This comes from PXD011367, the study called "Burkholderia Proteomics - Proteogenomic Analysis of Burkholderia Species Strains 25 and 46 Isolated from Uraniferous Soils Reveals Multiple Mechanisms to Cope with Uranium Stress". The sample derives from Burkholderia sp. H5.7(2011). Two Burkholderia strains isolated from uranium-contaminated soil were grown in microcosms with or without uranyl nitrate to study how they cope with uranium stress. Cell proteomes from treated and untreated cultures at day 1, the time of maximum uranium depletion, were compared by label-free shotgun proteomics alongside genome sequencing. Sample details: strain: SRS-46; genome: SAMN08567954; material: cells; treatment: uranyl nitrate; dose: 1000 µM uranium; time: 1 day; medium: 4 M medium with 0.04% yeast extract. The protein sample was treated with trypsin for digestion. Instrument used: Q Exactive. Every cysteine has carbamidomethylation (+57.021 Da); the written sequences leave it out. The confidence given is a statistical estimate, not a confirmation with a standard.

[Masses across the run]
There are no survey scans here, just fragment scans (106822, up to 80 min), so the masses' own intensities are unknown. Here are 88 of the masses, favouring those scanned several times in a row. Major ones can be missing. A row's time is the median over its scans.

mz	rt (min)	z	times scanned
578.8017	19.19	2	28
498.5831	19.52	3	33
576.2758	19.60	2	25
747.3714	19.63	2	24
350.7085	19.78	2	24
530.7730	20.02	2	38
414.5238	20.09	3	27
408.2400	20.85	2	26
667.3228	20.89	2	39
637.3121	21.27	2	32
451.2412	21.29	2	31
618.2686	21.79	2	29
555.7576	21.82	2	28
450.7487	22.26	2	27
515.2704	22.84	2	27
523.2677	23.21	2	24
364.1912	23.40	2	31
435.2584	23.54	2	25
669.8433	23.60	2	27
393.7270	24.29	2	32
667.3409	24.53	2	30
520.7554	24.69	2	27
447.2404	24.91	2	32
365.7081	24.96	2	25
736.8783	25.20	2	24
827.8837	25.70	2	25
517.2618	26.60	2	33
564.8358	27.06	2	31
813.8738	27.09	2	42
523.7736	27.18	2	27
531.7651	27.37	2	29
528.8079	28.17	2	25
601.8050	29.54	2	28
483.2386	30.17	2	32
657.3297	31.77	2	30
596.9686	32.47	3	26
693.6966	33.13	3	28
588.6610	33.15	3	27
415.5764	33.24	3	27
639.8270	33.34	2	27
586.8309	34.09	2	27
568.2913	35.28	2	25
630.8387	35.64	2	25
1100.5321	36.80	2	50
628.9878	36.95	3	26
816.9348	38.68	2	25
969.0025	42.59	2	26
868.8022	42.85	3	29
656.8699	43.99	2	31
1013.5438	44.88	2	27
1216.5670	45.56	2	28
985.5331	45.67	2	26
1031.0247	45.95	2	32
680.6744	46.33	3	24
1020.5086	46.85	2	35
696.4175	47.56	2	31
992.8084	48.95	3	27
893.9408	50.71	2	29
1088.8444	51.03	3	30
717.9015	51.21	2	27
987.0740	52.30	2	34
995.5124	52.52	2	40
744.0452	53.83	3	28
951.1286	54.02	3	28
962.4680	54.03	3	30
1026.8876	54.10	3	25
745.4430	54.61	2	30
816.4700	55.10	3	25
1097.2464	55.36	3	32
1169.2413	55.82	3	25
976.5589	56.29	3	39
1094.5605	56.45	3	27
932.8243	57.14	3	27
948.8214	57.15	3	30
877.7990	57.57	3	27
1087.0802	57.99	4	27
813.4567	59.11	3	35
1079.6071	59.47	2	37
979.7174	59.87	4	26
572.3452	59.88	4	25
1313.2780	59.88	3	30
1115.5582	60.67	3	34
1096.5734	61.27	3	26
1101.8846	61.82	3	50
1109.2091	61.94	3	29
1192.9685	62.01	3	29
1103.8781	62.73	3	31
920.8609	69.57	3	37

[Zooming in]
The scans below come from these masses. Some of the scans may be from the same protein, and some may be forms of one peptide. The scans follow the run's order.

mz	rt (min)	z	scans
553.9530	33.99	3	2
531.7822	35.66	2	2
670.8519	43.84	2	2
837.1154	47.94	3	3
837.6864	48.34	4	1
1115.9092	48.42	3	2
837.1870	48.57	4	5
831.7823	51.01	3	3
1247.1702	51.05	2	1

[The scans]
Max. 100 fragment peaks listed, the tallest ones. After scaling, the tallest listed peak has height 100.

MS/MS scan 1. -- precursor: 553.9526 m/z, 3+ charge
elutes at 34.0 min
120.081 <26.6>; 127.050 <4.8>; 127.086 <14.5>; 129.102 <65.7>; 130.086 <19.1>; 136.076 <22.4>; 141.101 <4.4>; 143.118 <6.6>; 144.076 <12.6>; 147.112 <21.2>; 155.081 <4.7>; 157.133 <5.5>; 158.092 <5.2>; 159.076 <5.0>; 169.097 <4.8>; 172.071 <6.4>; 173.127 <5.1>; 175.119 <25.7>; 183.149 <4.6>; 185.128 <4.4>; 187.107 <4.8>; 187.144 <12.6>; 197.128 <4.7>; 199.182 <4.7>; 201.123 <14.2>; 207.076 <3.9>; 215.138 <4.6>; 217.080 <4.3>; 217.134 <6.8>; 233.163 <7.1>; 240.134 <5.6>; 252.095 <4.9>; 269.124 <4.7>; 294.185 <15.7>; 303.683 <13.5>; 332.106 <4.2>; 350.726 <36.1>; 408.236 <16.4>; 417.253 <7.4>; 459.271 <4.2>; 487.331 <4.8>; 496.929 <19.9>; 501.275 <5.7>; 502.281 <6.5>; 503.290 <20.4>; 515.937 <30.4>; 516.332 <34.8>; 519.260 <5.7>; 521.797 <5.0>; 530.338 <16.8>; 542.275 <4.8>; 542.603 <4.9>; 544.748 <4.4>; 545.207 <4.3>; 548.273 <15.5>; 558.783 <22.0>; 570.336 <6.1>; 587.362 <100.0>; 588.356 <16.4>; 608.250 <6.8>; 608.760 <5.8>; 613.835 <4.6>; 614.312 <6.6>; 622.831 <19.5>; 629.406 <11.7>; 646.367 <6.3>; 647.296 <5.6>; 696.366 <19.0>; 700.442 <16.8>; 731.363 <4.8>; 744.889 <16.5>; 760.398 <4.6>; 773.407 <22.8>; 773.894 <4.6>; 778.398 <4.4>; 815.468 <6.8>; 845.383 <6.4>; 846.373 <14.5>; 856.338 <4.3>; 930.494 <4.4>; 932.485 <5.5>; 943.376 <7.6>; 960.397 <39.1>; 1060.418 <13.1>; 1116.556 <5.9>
Fragment annotation: y1 at 147.112, y4 at 516.332, y5 at 587.362, y5^2 at 294.185, y6 at 700.442, y6^2 at 350.726, y7 at 815.468, y7^2 at 408.236, y8 at 930.494, y9^2 at 501.275, y10 at 1116.556, y10^2 at 558.783, y11^2 at 622.831, y12^2 at 696.366, y13^2 at 744.889, y13^3 at 496.929, y14^2 at 773.407, y14^3 at 515.937, b2 at 172.071, b3 at 269.124, b8 at 845.383, b9 at 960.397, y1-H2O at 129.102, y1-NH3 at 130.086, y5-NH3 at 570.336, y11-H2O^2 at 613.835, y11-NH3^2 at 614.312, b3-NH3 at 252.095, b9-NH3 at 943.376, a2 at 144.076, prec-NH3^3 at 548.273, int(GP-CO) at 127.086, int(GP) at 155.081, int(LA-CO) at 157.133, int(LA) at 185.128, imm(F) at 120.081
Candidates:
* NGPFKDADDLANRVK (confident)
Protein: Competence protein ComE (WT26_12870, A0A1B4PS99, Burkholderia cepacia)

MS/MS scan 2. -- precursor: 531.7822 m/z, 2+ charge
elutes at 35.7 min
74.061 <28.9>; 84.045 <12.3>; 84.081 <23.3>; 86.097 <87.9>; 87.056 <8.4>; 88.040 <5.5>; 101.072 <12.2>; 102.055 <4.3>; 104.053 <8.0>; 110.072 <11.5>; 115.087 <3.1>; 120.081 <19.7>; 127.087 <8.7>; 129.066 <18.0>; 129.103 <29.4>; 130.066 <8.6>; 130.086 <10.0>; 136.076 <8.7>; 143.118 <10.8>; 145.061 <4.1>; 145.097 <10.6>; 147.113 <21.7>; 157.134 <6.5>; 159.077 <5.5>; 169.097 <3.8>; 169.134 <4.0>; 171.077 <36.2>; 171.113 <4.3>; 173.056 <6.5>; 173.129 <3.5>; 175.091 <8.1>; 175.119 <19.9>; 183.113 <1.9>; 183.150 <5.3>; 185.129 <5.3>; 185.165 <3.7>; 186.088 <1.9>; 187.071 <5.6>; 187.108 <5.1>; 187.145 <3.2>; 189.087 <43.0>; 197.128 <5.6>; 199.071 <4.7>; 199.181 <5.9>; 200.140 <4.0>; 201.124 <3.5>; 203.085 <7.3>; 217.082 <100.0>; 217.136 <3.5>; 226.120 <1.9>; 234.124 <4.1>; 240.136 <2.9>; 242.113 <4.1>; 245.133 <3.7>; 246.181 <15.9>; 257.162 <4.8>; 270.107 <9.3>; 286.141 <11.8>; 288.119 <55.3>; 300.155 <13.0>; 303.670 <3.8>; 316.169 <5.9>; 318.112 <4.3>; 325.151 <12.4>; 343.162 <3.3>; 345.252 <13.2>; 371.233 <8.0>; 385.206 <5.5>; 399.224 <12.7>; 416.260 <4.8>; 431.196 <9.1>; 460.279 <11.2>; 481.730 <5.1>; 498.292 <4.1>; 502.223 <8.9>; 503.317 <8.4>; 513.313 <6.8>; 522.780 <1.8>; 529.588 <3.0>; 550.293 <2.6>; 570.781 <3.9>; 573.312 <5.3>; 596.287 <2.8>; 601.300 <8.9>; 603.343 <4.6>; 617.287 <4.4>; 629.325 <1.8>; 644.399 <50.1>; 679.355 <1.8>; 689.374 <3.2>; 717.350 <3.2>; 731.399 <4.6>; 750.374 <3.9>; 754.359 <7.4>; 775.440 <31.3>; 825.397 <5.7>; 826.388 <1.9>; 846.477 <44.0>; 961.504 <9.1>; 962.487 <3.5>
Fragment annotation: y1 at 147.113, y2 at 246.181, y3 at 345.252, y4 at 460.279, y6 at 644.399, y7 at 775.440, y8 at 846.477, y9 at 961.504, b2 at 217.082, b3 at 288.119, y1-H2O at 129.103, y1-NH3 at 130.086, b2-H2O at 199.071, b3-H2O at 270.107, a1 at 74.061, a2 at 189.087, int(LA-CO) at 157.134, int(DA-CO) at 159.077, int(AM-CO) at 175.091, int(LA) at 185.129, int(DA) at 187.071, int(AM) at 203.085, int(ML-CO) at 217.136, int(ML) at 245.133, int(ADV) at 286.141, int(LAD) at 300.155, int(AML) at 316.169, int(DAM) at 318.112, int(ADVV) at 385.206, int(LADV) at 399.224, int(DAML) at 431.196, imm(K-NH3) at 84.081, imm(L/I) at 86.097, imm(D) at 88.040, imm(M) at 104.053
Candidates:
* TDAMLADVVK (confident)
Protein: Ubiquinol-cytochrome c reductase iron-sulfur subunit (petA, A0A081V0P5, Burkholderia cepacia)

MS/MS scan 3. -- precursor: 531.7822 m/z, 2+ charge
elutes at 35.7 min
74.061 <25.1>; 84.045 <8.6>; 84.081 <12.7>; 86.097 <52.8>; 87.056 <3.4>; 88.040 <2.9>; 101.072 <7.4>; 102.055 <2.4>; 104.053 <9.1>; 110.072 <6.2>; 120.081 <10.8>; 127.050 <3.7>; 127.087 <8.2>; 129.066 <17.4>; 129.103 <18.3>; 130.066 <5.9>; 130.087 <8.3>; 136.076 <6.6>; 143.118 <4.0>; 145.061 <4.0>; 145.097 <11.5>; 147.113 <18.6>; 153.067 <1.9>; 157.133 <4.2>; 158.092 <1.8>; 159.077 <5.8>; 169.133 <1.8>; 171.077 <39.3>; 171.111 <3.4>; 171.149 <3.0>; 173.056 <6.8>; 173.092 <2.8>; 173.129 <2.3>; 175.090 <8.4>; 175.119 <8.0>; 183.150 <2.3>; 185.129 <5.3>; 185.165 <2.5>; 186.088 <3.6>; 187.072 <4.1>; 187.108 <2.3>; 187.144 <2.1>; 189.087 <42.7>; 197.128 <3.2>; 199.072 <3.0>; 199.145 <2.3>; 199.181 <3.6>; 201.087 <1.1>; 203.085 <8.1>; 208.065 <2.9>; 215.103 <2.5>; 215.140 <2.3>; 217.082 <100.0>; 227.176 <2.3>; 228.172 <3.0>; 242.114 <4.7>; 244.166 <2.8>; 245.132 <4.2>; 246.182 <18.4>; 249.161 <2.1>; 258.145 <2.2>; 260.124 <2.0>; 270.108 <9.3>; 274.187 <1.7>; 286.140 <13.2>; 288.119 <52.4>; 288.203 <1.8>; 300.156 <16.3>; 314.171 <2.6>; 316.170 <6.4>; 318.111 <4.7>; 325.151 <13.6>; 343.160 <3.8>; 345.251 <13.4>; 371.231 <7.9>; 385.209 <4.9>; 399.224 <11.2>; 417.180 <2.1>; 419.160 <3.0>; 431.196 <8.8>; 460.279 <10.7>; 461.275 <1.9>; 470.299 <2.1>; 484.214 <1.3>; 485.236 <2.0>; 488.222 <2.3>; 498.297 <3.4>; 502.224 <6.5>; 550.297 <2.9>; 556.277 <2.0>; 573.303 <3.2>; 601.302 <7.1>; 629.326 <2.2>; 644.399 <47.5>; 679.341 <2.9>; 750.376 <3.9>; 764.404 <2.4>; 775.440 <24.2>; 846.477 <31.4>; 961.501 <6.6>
Same precursor as scan 2 and at about the same time. Shared peaks include scan 2's y1, y2, y3, y4, y6, y7, y8 and y9.
Fragment annotation: y1 at 147.113, y2 at 246.182, y3 at 345.251, y4 at 460.279, y6 at 644.399, y7 at 775.440, y8 at 846.477, y9 at 961.501, b2 at 217.082, b3 at 288.119, b4 at 419.160, y1-H2O at 129.103, y1-NH3 at 130.087, y2-H2O at 228.172, b2-H2O at 199.072, b3-H2O at 270.108, a1 at 74.061, a2 at 189.087, a3 at 260.124, int(LA-CO) at 157.133, int(DA-CO) at 159.077, int(VV-CO) at 171.149, int(AM-CO) at 175.090, int(LA) at 185.129, int(DA) at 187.072, int(DV-CO) at 187.108, int(VV) at 199.145, int(AM) at 203.085, int(DV) at 215.103, int(ML) at 245.132, int(ADV) at 286.140, int(LAD) at 300.156, int(AML) at 316.170, int(DAM) at 318.111, int(LADV) at 399.224, int(DAML) at 431.196, imm(K-NH3) at 84.081, imm(L/I) at 86.097, imm(D) at 88.040, imm(M) at 104.053
Candidates:
* TDAMLADVVK (confident)
Protein: Ubiquinol-cytochrome c reductase iron-sulfur subunit (petA, A0A081V0P5, Burkholderia cepacia)
Probable second peptide in the scan: EAIAEFEVR, charge 2, m/z 532.27; its peaks: y1 at 175.119, b2 at 201.087, y2 at 274.187, b3 at 314.171, b4 at 385.209, y4 at 550.297, y5 at 679.341, y6 at 750.376

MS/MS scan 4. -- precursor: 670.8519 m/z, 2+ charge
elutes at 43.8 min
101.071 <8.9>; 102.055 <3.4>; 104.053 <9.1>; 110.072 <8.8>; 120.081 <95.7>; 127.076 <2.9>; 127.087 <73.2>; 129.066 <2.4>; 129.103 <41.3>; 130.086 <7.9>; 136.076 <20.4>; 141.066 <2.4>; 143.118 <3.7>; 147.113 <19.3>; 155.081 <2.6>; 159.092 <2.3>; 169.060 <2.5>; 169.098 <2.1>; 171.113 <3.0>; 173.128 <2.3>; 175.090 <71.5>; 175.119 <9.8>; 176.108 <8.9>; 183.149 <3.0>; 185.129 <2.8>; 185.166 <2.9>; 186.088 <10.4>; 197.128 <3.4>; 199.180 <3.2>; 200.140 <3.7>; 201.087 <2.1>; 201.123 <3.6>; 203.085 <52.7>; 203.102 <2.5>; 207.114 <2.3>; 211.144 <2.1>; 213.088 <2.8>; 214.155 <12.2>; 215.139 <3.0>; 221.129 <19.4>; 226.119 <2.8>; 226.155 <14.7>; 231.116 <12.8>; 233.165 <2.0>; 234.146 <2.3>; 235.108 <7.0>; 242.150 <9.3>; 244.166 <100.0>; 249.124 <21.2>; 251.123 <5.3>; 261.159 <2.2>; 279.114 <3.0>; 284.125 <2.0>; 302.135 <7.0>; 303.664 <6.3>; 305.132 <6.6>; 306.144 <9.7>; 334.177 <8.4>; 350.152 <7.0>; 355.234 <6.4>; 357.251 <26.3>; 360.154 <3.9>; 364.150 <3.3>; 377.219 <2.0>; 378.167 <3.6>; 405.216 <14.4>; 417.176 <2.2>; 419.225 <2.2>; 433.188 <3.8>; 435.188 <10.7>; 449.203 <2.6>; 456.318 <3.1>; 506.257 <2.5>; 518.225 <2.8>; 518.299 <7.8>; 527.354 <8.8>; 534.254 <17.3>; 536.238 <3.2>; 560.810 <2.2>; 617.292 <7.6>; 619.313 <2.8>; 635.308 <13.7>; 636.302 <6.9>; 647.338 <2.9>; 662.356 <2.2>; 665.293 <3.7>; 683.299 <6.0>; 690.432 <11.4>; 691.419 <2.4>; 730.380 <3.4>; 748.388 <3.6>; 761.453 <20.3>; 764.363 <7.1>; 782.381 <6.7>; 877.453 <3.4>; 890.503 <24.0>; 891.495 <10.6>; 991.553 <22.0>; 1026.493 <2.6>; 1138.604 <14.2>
Fragment annotation: y1 at 147.113, y2 at 244.166, y3 at 357.251, y4 at 456.318, y5 at 527.354, y6 at 690.432, y7 at 761.453, y8 at 890.503, y9 at 991.553, y10 at 1138.604, b2 at 203.085, b3 at 350.152, y1-H2O at 129.103, y1-NH3 at 130.086, y2-H2O at 226.155, y10-H2O^2 at 560.810, b4-H2O at 433.188, a2 at 175.090, int(AV-CO) at 143.118, int(AV) at 171.113, int(IP-CO) at 183.149, int(EA) at 201.087, int(AY-CO) at 207.114, int(IP) at 211.144, int(FT-CO) at 221.129, int(AY) at 235.108, int(FT) at 249.124, int(MF-CO) at 251.123, int(MF) at 279.114, int(TEA-H2O) at 284.125, int(TEA) at 302.135, int(AYA) at 306.144, int(YAV) at 334.177, int(FTE-H2O) at 360.154, int(EAY) at 364.150, int(FTE) at 378.167, int(AYAV) at 405.216, int(EAYA) at 435.188, int(FTEA) at 449.203, imm(E) at 102.055, imm(M) at 104.053, imm(F) at 120.081, imm(Y) at 136.076
Candidates:
* AMFTEAYAVIPK (confident)
Protein: Cupin type-2 domain-containing protein (VL15_13010, A0A0J5WTX5, Burkholderia cepacia)

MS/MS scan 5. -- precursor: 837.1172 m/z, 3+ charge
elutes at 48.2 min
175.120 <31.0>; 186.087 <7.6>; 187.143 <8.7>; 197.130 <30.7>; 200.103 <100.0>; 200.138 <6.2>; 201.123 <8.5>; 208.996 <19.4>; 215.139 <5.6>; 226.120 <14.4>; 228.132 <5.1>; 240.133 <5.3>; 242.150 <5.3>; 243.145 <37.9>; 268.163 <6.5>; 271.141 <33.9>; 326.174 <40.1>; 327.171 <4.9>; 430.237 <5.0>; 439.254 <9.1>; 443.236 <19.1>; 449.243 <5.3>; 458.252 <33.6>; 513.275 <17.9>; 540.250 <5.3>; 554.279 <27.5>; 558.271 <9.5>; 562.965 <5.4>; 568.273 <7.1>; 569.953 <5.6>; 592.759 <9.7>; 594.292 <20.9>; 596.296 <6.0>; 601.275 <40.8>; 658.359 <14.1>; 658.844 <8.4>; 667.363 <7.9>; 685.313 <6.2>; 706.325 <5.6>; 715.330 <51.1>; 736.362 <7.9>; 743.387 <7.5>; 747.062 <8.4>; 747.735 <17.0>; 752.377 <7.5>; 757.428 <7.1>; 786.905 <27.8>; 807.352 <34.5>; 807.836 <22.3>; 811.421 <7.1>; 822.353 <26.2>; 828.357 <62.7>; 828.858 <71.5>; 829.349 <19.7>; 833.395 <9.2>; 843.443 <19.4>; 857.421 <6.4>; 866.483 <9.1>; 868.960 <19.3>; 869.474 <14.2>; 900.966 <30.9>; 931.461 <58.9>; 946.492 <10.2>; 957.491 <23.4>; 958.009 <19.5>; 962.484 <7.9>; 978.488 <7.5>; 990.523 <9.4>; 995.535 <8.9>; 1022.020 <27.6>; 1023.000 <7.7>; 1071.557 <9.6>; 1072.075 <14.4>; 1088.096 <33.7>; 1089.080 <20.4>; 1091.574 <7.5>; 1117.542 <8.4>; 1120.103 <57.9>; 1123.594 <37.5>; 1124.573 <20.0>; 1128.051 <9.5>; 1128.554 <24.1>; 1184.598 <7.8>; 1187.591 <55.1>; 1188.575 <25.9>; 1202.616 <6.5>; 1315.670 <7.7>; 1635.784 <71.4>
Fragment annotation: y1 at 175.120, y3 at 458.252, y5 at 658.359, y6 at 757.428, y10 at 1187.591, y10^2 at 594.292, y11 at 1315.670, y13^2 at 743.387, y14^2 at 786.905, y15^2 at 843.443, y17^2 at 957.491, y18^2 at 1022.020, y19^2 at 1071.557, y20^2 at 1120.103, b3 at 200.103, b4 at 271.141, b7 at 596.296, b6-H2O at 449.243, int(APV) at 268.163, int(PVEVD[Methyl]) at 554.279, int(PVEVD[Methyl]I) at 667.363
Candidates:
* AAGAPVEVD[Methyl]ISGLKPGEM[Oxidation]VTVPWR (possible)
* AAGAPVE[Methyl]VDISGLKP[Oxidation]GEMVTVPWR (unlikely)
* AAGAPVE[Methyl]VDISGLKPGEM[Oxidation]VTVPWR (unlikely)
Protein: Ubiquinol-cytochrome c reductase iron-sulfur subunit (petA, A0A081V0P5, Burkholderia cepacia), if the peptide is right

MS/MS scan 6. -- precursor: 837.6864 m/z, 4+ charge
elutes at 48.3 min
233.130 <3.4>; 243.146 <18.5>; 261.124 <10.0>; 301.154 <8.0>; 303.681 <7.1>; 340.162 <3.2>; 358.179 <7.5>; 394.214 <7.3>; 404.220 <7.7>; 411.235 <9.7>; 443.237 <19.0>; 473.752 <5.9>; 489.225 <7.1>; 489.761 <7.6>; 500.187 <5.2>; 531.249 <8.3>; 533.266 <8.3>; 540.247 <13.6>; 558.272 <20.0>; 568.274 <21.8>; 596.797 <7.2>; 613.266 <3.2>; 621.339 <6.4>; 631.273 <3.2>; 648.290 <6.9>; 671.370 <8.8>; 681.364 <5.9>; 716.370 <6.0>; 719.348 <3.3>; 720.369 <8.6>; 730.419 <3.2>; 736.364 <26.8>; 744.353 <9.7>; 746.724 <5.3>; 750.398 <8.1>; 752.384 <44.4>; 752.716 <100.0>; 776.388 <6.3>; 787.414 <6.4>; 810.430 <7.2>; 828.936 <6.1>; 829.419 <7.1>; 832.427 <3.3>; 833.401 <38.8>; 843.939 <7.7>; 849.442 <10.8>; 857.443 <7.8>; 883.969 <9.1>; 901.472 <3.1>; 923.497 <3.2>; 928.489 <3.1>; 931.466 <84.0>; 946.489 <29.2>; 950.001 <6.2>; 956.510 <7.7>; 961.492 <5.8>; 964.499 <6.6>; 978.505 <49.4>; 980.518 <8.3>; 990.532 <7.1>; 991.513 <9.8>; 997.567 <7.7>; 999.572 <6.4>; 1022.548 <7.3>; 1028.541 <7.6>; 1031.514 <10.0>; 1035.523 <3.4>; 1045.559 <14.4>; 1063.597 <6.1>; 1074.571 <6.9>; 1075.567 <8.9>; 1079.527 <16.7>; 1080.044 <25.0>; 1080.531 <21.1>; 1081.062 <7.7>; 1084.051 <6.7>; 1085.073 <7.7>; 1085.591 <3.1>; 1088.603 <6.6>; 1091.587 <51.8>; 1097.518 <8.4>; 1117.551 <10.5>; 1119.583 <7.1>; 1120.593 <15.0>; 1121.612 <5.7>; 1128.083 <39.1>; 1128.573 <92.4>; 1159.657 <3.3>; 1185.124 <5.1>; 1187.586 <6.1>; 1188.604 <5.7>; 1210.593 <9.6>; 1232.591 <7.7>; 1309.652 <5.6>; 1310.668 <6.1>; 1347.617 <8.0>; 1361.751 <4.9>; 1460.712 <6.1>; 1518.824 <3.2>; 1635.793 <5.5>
Fragment annotation: y4 at 404.220, y5 at 533.266, y6 at 648.290, y7 at 776.388, y8 at 833.401, y9 at 946.489, y9^2 at 473.752, y10 at 1045.559, y20^2 at 1080.531, b2 at 243.146, b4 at 411.235, b7 at 750.398, b9 at 978.505, b9^2 at 489.761, b10 at 1091.587, y6-NH3 at 631.273, y9-H2O at 928.489, y10-NH3 at 1028.541, y27-NH3^2 at 1460.712, b4-NH3 at 394.214, b9-NH3 at 961.492, b10-NH3 at 1074.571, b13-NH3^2 at 716.370, a10 at 1063.597, int(GKD) at 301.154, int(PQN) at 340.162, int(PPY) at 358.179, int(PQNLD) at 568.274, int(PAPQNL) at 621.339, int(PQNLDI) at 681.364, b10-NH3 isotope at 1075.567
Candidates:
* NKPAPQNLDIPPYM[Oxidation]FTSATSLVIGKDEKGEA (probable)
Protein: a variant or close relative of Ubiquinol-cytochrome c reductase iron-sulfur subunit (petA, A0A081V0P5, Burkholderia cepacia)

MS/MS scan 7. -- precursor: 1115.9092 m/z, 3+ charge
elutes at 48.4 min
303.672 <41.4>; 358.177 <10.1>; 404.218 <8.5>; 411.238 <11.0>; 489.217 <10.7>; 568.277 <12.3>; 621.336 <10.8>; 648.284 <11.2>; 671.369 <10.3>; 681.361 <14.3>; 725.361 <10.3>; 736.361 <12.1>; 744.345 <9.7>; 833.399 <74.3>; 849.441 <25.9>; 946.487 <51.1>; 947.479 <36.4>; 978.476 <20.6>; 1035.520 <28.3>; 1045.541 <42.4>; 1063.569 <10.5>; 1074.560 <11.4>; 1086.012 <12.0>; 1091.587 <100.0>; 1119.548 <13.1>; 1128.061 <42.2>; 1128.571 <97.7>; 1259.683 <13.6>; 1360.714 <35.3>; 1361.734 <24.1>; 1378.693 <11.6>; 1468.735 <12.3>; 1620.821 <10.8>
Fragment annotation: y4 at 404.218, y6 at 648.284, y8 at 833.399, y9 at 946.487, y10 at 1045.541, y12 at 1259.683, y13 at 1360.714, y21^2 at 1128.061, b4 at 411.238, b10 at 1091.587, y12-H2O^2 at 621.336, y21-NH3^2 at 1119.548, b10-NH3 at 1074.560, b19-NH3^2 at 1035.520, b20-NH3^2 at 1086.012, int(PPY) at 358.177, int(PPYM) at 489.217, int(PQNLD) at 568.277, int(PQNLDI) at 681.361, y21^2 isotope at 1128.571
Candidates:
* NKPAPQNLDIPPYMFTSATTLVIGKDEKGEA (probable)
Protein: Ubiquinol-cytochrome c reductase iron-sulfur subunit (petA, A0A081V0P5, Burkholderia cepacia)

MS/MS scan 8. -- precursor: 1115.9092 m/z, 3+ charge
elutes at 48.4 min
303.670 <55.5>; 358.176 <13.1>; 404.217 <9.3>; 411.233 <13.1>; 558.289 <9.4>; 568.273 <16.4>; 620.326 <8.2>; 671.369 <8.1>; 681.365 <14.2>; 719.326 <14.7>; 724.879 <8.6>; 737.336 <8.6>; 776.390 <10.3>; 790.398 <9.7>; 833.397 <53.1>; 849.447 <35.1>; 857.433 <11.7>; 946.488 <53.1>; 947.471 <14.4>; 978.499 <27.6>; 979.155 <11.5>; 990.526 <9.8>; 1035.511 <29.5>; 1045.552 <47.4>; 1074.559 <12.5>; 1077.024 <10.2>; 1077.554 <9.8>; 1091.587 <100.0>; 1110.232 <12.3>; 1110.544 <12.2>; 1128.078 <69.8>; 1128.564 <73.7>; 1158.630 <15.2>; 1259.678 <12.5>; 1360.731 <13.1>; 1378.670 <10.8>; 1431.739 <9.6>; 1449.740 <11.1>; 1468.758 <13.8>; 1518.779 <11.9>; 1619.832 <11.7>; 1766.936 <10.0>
Same precursor as scan 7 and at about the same time. Recurring here: scan 7's b10, y4, y8, y9, y10, y12, y13 and y21^2.
Fragment annotation: y4 at 404.217, y7 at 776.390, y8 at 833.397, y9 at 946.488, y10 at 1045.552, y11 at 1158.630, y12 at 1259.678, y13 at 1360.731, y15 at 1518.779, y16 at 1619.832, y17 at 1766.936, y21^2 at 1128.078, b4 at 411.233, b9 at 978.499, b10 at 1091.587, b13^2 at 724.879, b14^2 at 790.398, b10-NH3 at 1074.559, b13-NH3 at 1431.739, b19-NH3^2 at 1035.511, prec-NH3^3 at 1110.232, int(PPY) at 358.176, int(PQNLD) at 568.273, int(PPYMFT) at 737.336
Candidates:
* NKPAPQNLDIPPYMFTSATTLVIGKDEKGEA (confident)
Protein: Ubiquinol-cytochrome c reductase iron-sulfur subunit (petA, A0A081V0P5, Burkholderia cepacia)

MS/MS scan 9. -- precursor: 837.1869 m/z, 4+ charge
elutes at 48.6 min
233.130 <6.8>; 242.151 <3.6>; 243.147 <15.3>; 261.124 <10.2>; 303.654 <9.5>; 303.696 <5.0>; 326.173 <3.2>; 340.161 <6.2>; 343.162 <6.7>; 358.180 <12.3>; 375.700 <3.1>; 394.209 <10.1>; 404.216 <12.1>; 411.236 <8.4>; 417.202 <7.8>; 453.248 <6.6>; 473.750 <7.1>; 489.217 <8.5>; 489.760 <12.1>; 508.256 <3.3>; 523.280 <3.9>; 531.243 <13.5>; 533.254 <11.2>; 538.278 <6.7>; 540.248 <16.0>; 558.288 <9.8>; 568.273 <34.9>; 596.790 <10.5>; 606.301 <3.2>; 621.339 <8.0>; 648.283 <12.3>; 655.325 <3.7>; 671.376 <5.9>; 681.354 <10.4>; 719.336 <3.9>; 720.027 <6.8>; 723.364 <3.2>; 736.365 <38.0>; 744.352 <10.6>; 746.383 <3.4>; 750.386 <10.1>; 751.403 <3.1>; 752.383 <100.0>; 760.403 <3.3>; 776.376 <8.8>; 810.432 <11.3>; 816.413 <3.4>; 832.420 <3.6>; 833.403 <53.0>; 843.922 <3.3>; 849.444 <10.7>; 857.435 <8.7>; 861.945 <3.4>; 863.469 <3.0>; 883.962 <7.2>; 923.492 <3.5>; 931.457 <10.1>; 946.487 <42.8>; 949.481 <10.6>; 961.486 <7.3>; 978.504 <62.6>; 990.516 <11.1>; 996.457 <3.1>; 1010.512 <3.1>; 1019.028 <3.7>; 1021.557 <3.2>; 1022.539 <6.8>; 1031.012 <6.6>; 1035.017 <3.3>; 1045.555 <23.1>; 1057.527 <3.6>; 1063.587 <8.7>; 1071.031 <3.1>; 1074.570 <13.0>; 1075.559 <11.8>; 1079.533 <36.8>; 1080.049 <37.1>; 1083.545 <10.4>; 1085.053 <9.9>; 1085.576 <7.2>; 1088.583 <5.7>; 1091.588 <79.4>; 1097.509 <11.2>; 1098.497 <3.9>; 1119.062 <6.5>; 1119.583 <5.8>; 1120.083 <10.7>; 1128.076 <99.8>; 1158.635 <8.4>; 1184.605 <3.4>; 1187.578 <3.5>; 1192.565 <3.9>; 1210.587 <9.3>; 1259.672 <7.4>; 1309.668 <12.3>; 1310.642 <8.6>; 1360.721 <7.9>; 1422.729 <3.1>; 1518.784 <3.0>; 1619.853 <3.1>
The same neutral mass as scan 7, at another charge and at about the same time. The peaks in common include scan 7's y4, y6, y8, y9, y10, y12, y13 and y21^2.
Fragment annotation: y4 at 404.216, y5 at 533.254, y6 at 648.283, y7 at 776.376, y8 at 833.403, y8^2 at 417.202, y9 at 946.487, y9^2 at 473.750, y10 at 1045.555, y10^2 at 523.280, y11 at 1158.635, y12 at 1259.672, y13 at 1360.721, y15 at 1518.784, y16 at 1619.853, y16^2 at 810.432, y17^2 at 883.962, y18^2 at 949.481, y19^2 at 1031.012, y20^2 at 1079.533, y20^3 at 720.027, y21^2 at 1128.076, y21^3 at 752.383, y22^2 at 1184.605, b2 at 243.147, b4 at 411.236, b7 at 750.386, b7^2 at 375.700, b8 at 863.469, b9 at 978.504, b9^2 at 489.760, b10 at 1091.588, y12-H2O^2 at 621.339, y15-NH3^2 at 751.403, y20-NH3^2 at 1071.031, y21-H2O^2 at 1119.062, b4-NH3 at 394.209, b9-NH3 at 961.486, b10-NH3 at 1074.570, b19-H2O^2 at 1035.017, a10 at 1063.587, int(PY-CO) at 233.130, int(PY) at 261.124, int(DIP) at 326.173, int(PQN) at 340.161, int(NLD) at 343.162, int(PQNL) at 453.248, int(PPYM) at 489.217, int(PQNLD) at 568.273, int(PQNLDI) at 681.354
Candidates:
* NKPAPQNLDIPPYMFTSATTLVIGKDEKGEA (confident)
Protein: Ubiquinol-cytochrome c reductase iron-sulfur subunit (petA, A0A081V0P5, Burkholderia cepacia)

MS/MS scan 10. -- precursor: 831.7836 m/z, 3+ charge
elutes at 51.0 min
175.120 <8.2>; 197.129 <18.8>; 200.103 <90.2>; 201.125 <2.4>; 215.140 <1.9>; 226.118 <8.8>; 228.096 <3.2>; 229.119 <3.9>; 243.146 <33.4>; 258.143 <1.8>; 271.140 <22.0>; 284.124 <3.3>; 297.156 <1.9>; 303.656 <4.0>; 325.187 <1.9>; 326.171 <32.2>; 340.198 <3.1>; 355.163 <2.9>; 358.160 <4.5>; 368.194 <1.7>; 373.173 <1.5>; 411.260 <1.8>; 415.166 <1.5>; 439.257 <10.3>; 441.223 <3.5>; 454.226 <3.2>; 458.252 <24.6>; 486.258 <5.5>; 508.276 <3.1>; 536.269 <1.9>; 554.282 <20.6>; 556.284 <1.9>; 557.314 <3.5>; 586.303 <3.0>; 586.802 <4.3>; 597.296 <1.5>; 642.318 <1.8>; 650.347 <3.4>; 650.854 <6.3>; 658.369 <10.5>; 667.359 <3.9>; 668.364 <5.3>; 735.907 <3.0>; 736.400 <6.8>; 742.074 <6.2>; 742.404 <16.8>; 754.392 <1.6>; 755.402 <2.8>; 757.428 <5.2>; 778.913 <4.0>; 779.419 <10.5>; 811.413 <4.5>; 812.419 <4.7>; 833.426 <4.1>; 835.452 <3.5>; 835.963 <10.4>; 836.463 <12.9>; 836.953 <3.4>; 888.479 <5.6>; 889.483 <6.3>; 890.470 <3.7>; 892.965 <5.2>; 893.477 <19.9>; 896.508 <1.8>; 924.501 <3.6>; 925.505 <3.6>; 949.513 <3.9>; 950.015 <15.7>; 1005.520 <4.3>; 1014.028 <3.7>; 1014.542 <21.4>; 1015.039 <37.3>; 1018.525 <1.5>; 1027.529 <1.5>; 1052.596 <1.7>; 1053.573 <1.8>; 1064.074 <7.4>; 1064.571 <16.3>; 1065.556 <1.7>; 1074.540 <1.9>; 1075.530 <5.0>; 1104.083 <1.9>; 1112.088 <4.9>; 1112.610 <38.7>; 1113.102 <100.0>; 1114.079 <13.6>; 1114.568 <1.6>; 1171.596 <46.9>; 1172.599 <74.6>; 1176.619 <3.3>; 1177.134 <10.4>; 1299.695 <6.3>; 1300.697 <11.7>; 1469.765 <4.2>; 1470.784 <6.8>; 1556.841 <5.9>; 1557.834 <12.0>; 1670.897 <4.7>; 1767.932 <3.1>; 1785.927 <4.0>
Fragment annotation: y1 at 175.120, y3 at 458.252, y4 at 557.314, y5 at 658.369, y6 at 757.428, y7 at 888.479, y9 at 1074.540, y10 at 1171.596, y10^2 at 586.303, y11 at 1299.695, y11^2 at 650.347, y13 at 1469.765, y14 at 1556.841, y14^2 at 778.913, y15^2 at 835.452, y17^2 at 949.513, y18^2 at 1014.028, y20^2 at 1112.088, b3 at 200.103, b4 at 271.140, b5 at 368.194, b21^2 at 1018.525, y3-NH3 at 441.223, y18-NH3^2 at 1005.520, b13-H2O at 1176.619, a4 at 243.146, a5 at 340.198, int(GAP) at 226.118, int(ISG) at 258.143, int(PGE) at 284.124, int(AGAP) at 297.156, int(GAPV) at 325.187, int(PVE) at 326.171, int(EVD[Methyl]) at 358.160, int(PGEM) at 415.166, int(PVEVD[Methyl]) at 554.282, y10^2 isotope at 586.802, y7 isotope at 889.483
Candidates:
* AAGAPVEVD[Methyl]ISGLKPGEMVTVPWR (possible)
* AAGAPVE[Methyl]VDISGLKPGEMVTVPWR (unlikely)
Protein: Ubiquinol-cytochrome c reductase iron-sulfur subunit (petA, A0A081V0P5, Burkholderia cepacia), if the peptide is right

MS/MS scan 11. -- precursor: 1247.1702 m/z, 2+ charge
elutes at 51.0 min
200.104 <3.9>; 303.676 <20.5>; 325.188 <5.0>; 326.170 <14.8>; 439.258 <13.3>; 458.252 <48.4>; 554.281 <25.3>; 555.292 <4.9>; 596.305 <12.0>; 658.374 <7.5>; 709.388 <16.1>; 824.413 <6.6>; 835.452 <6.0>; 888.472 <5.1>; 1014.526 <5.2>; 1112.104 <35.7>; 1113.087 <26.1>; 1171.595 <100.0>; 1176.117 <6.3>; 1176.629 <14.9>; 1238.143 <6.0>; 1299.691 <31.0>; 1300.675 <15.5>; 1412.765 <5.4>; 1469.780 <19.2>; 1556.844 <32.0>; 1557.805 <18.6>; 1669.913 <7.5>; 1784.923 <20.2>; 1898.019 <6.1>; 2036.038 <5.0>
Fragment annotation: none made
Candidates: unidentified

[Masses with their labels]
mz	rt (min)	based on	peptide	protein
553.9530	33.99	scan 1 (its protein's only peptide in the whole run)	NGPFKDADDLANRVK	Competence protein ComE (A0A1B4PS99) (rests on one peptide)
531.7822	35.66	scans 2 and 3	TDAMLADVVK	petA
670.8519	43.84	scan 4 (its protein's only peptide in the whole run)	AMFTEAYAVIPK	Cupin type-2 domain-containing protein (A0A0J5WTX5) (rests on one peptide)
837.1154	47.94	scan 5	AAGAPVEVD[Methyl]ISGLKPGEM[Oxidation]VTVPWR (only a guess)	petA, if the peptide is right
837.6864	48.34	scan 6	NKPAPQNLDIPPYM[Oxidation]FTSATSLVIGKDEKGEA	a variant or close relative of petA
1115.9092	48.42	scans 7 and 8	NKPAPQNLDIPPYMFTSATTLVIGKDEKGEA	petA
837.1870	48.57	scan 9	NKPAPQNLDIPPYMFTSATTLVIGKDEKGEA	petA
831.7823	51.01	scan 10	AAGAPVEVD[Methyl]ISGLKPGEMVTVPWR (uncertain)	petA, if the peptide is right
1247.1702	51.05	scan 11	unassigned	-

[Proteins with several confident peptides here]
- Scans 2, 3, 6, 7, 8 and 9: 3 peptides of Ubiquinol-cytochrome c reductase iron-sulfur subunit (petA, A0A081V0P5, Burkholderia cepacia) or of its close relatives. Scans 5 and 10 may belong here too.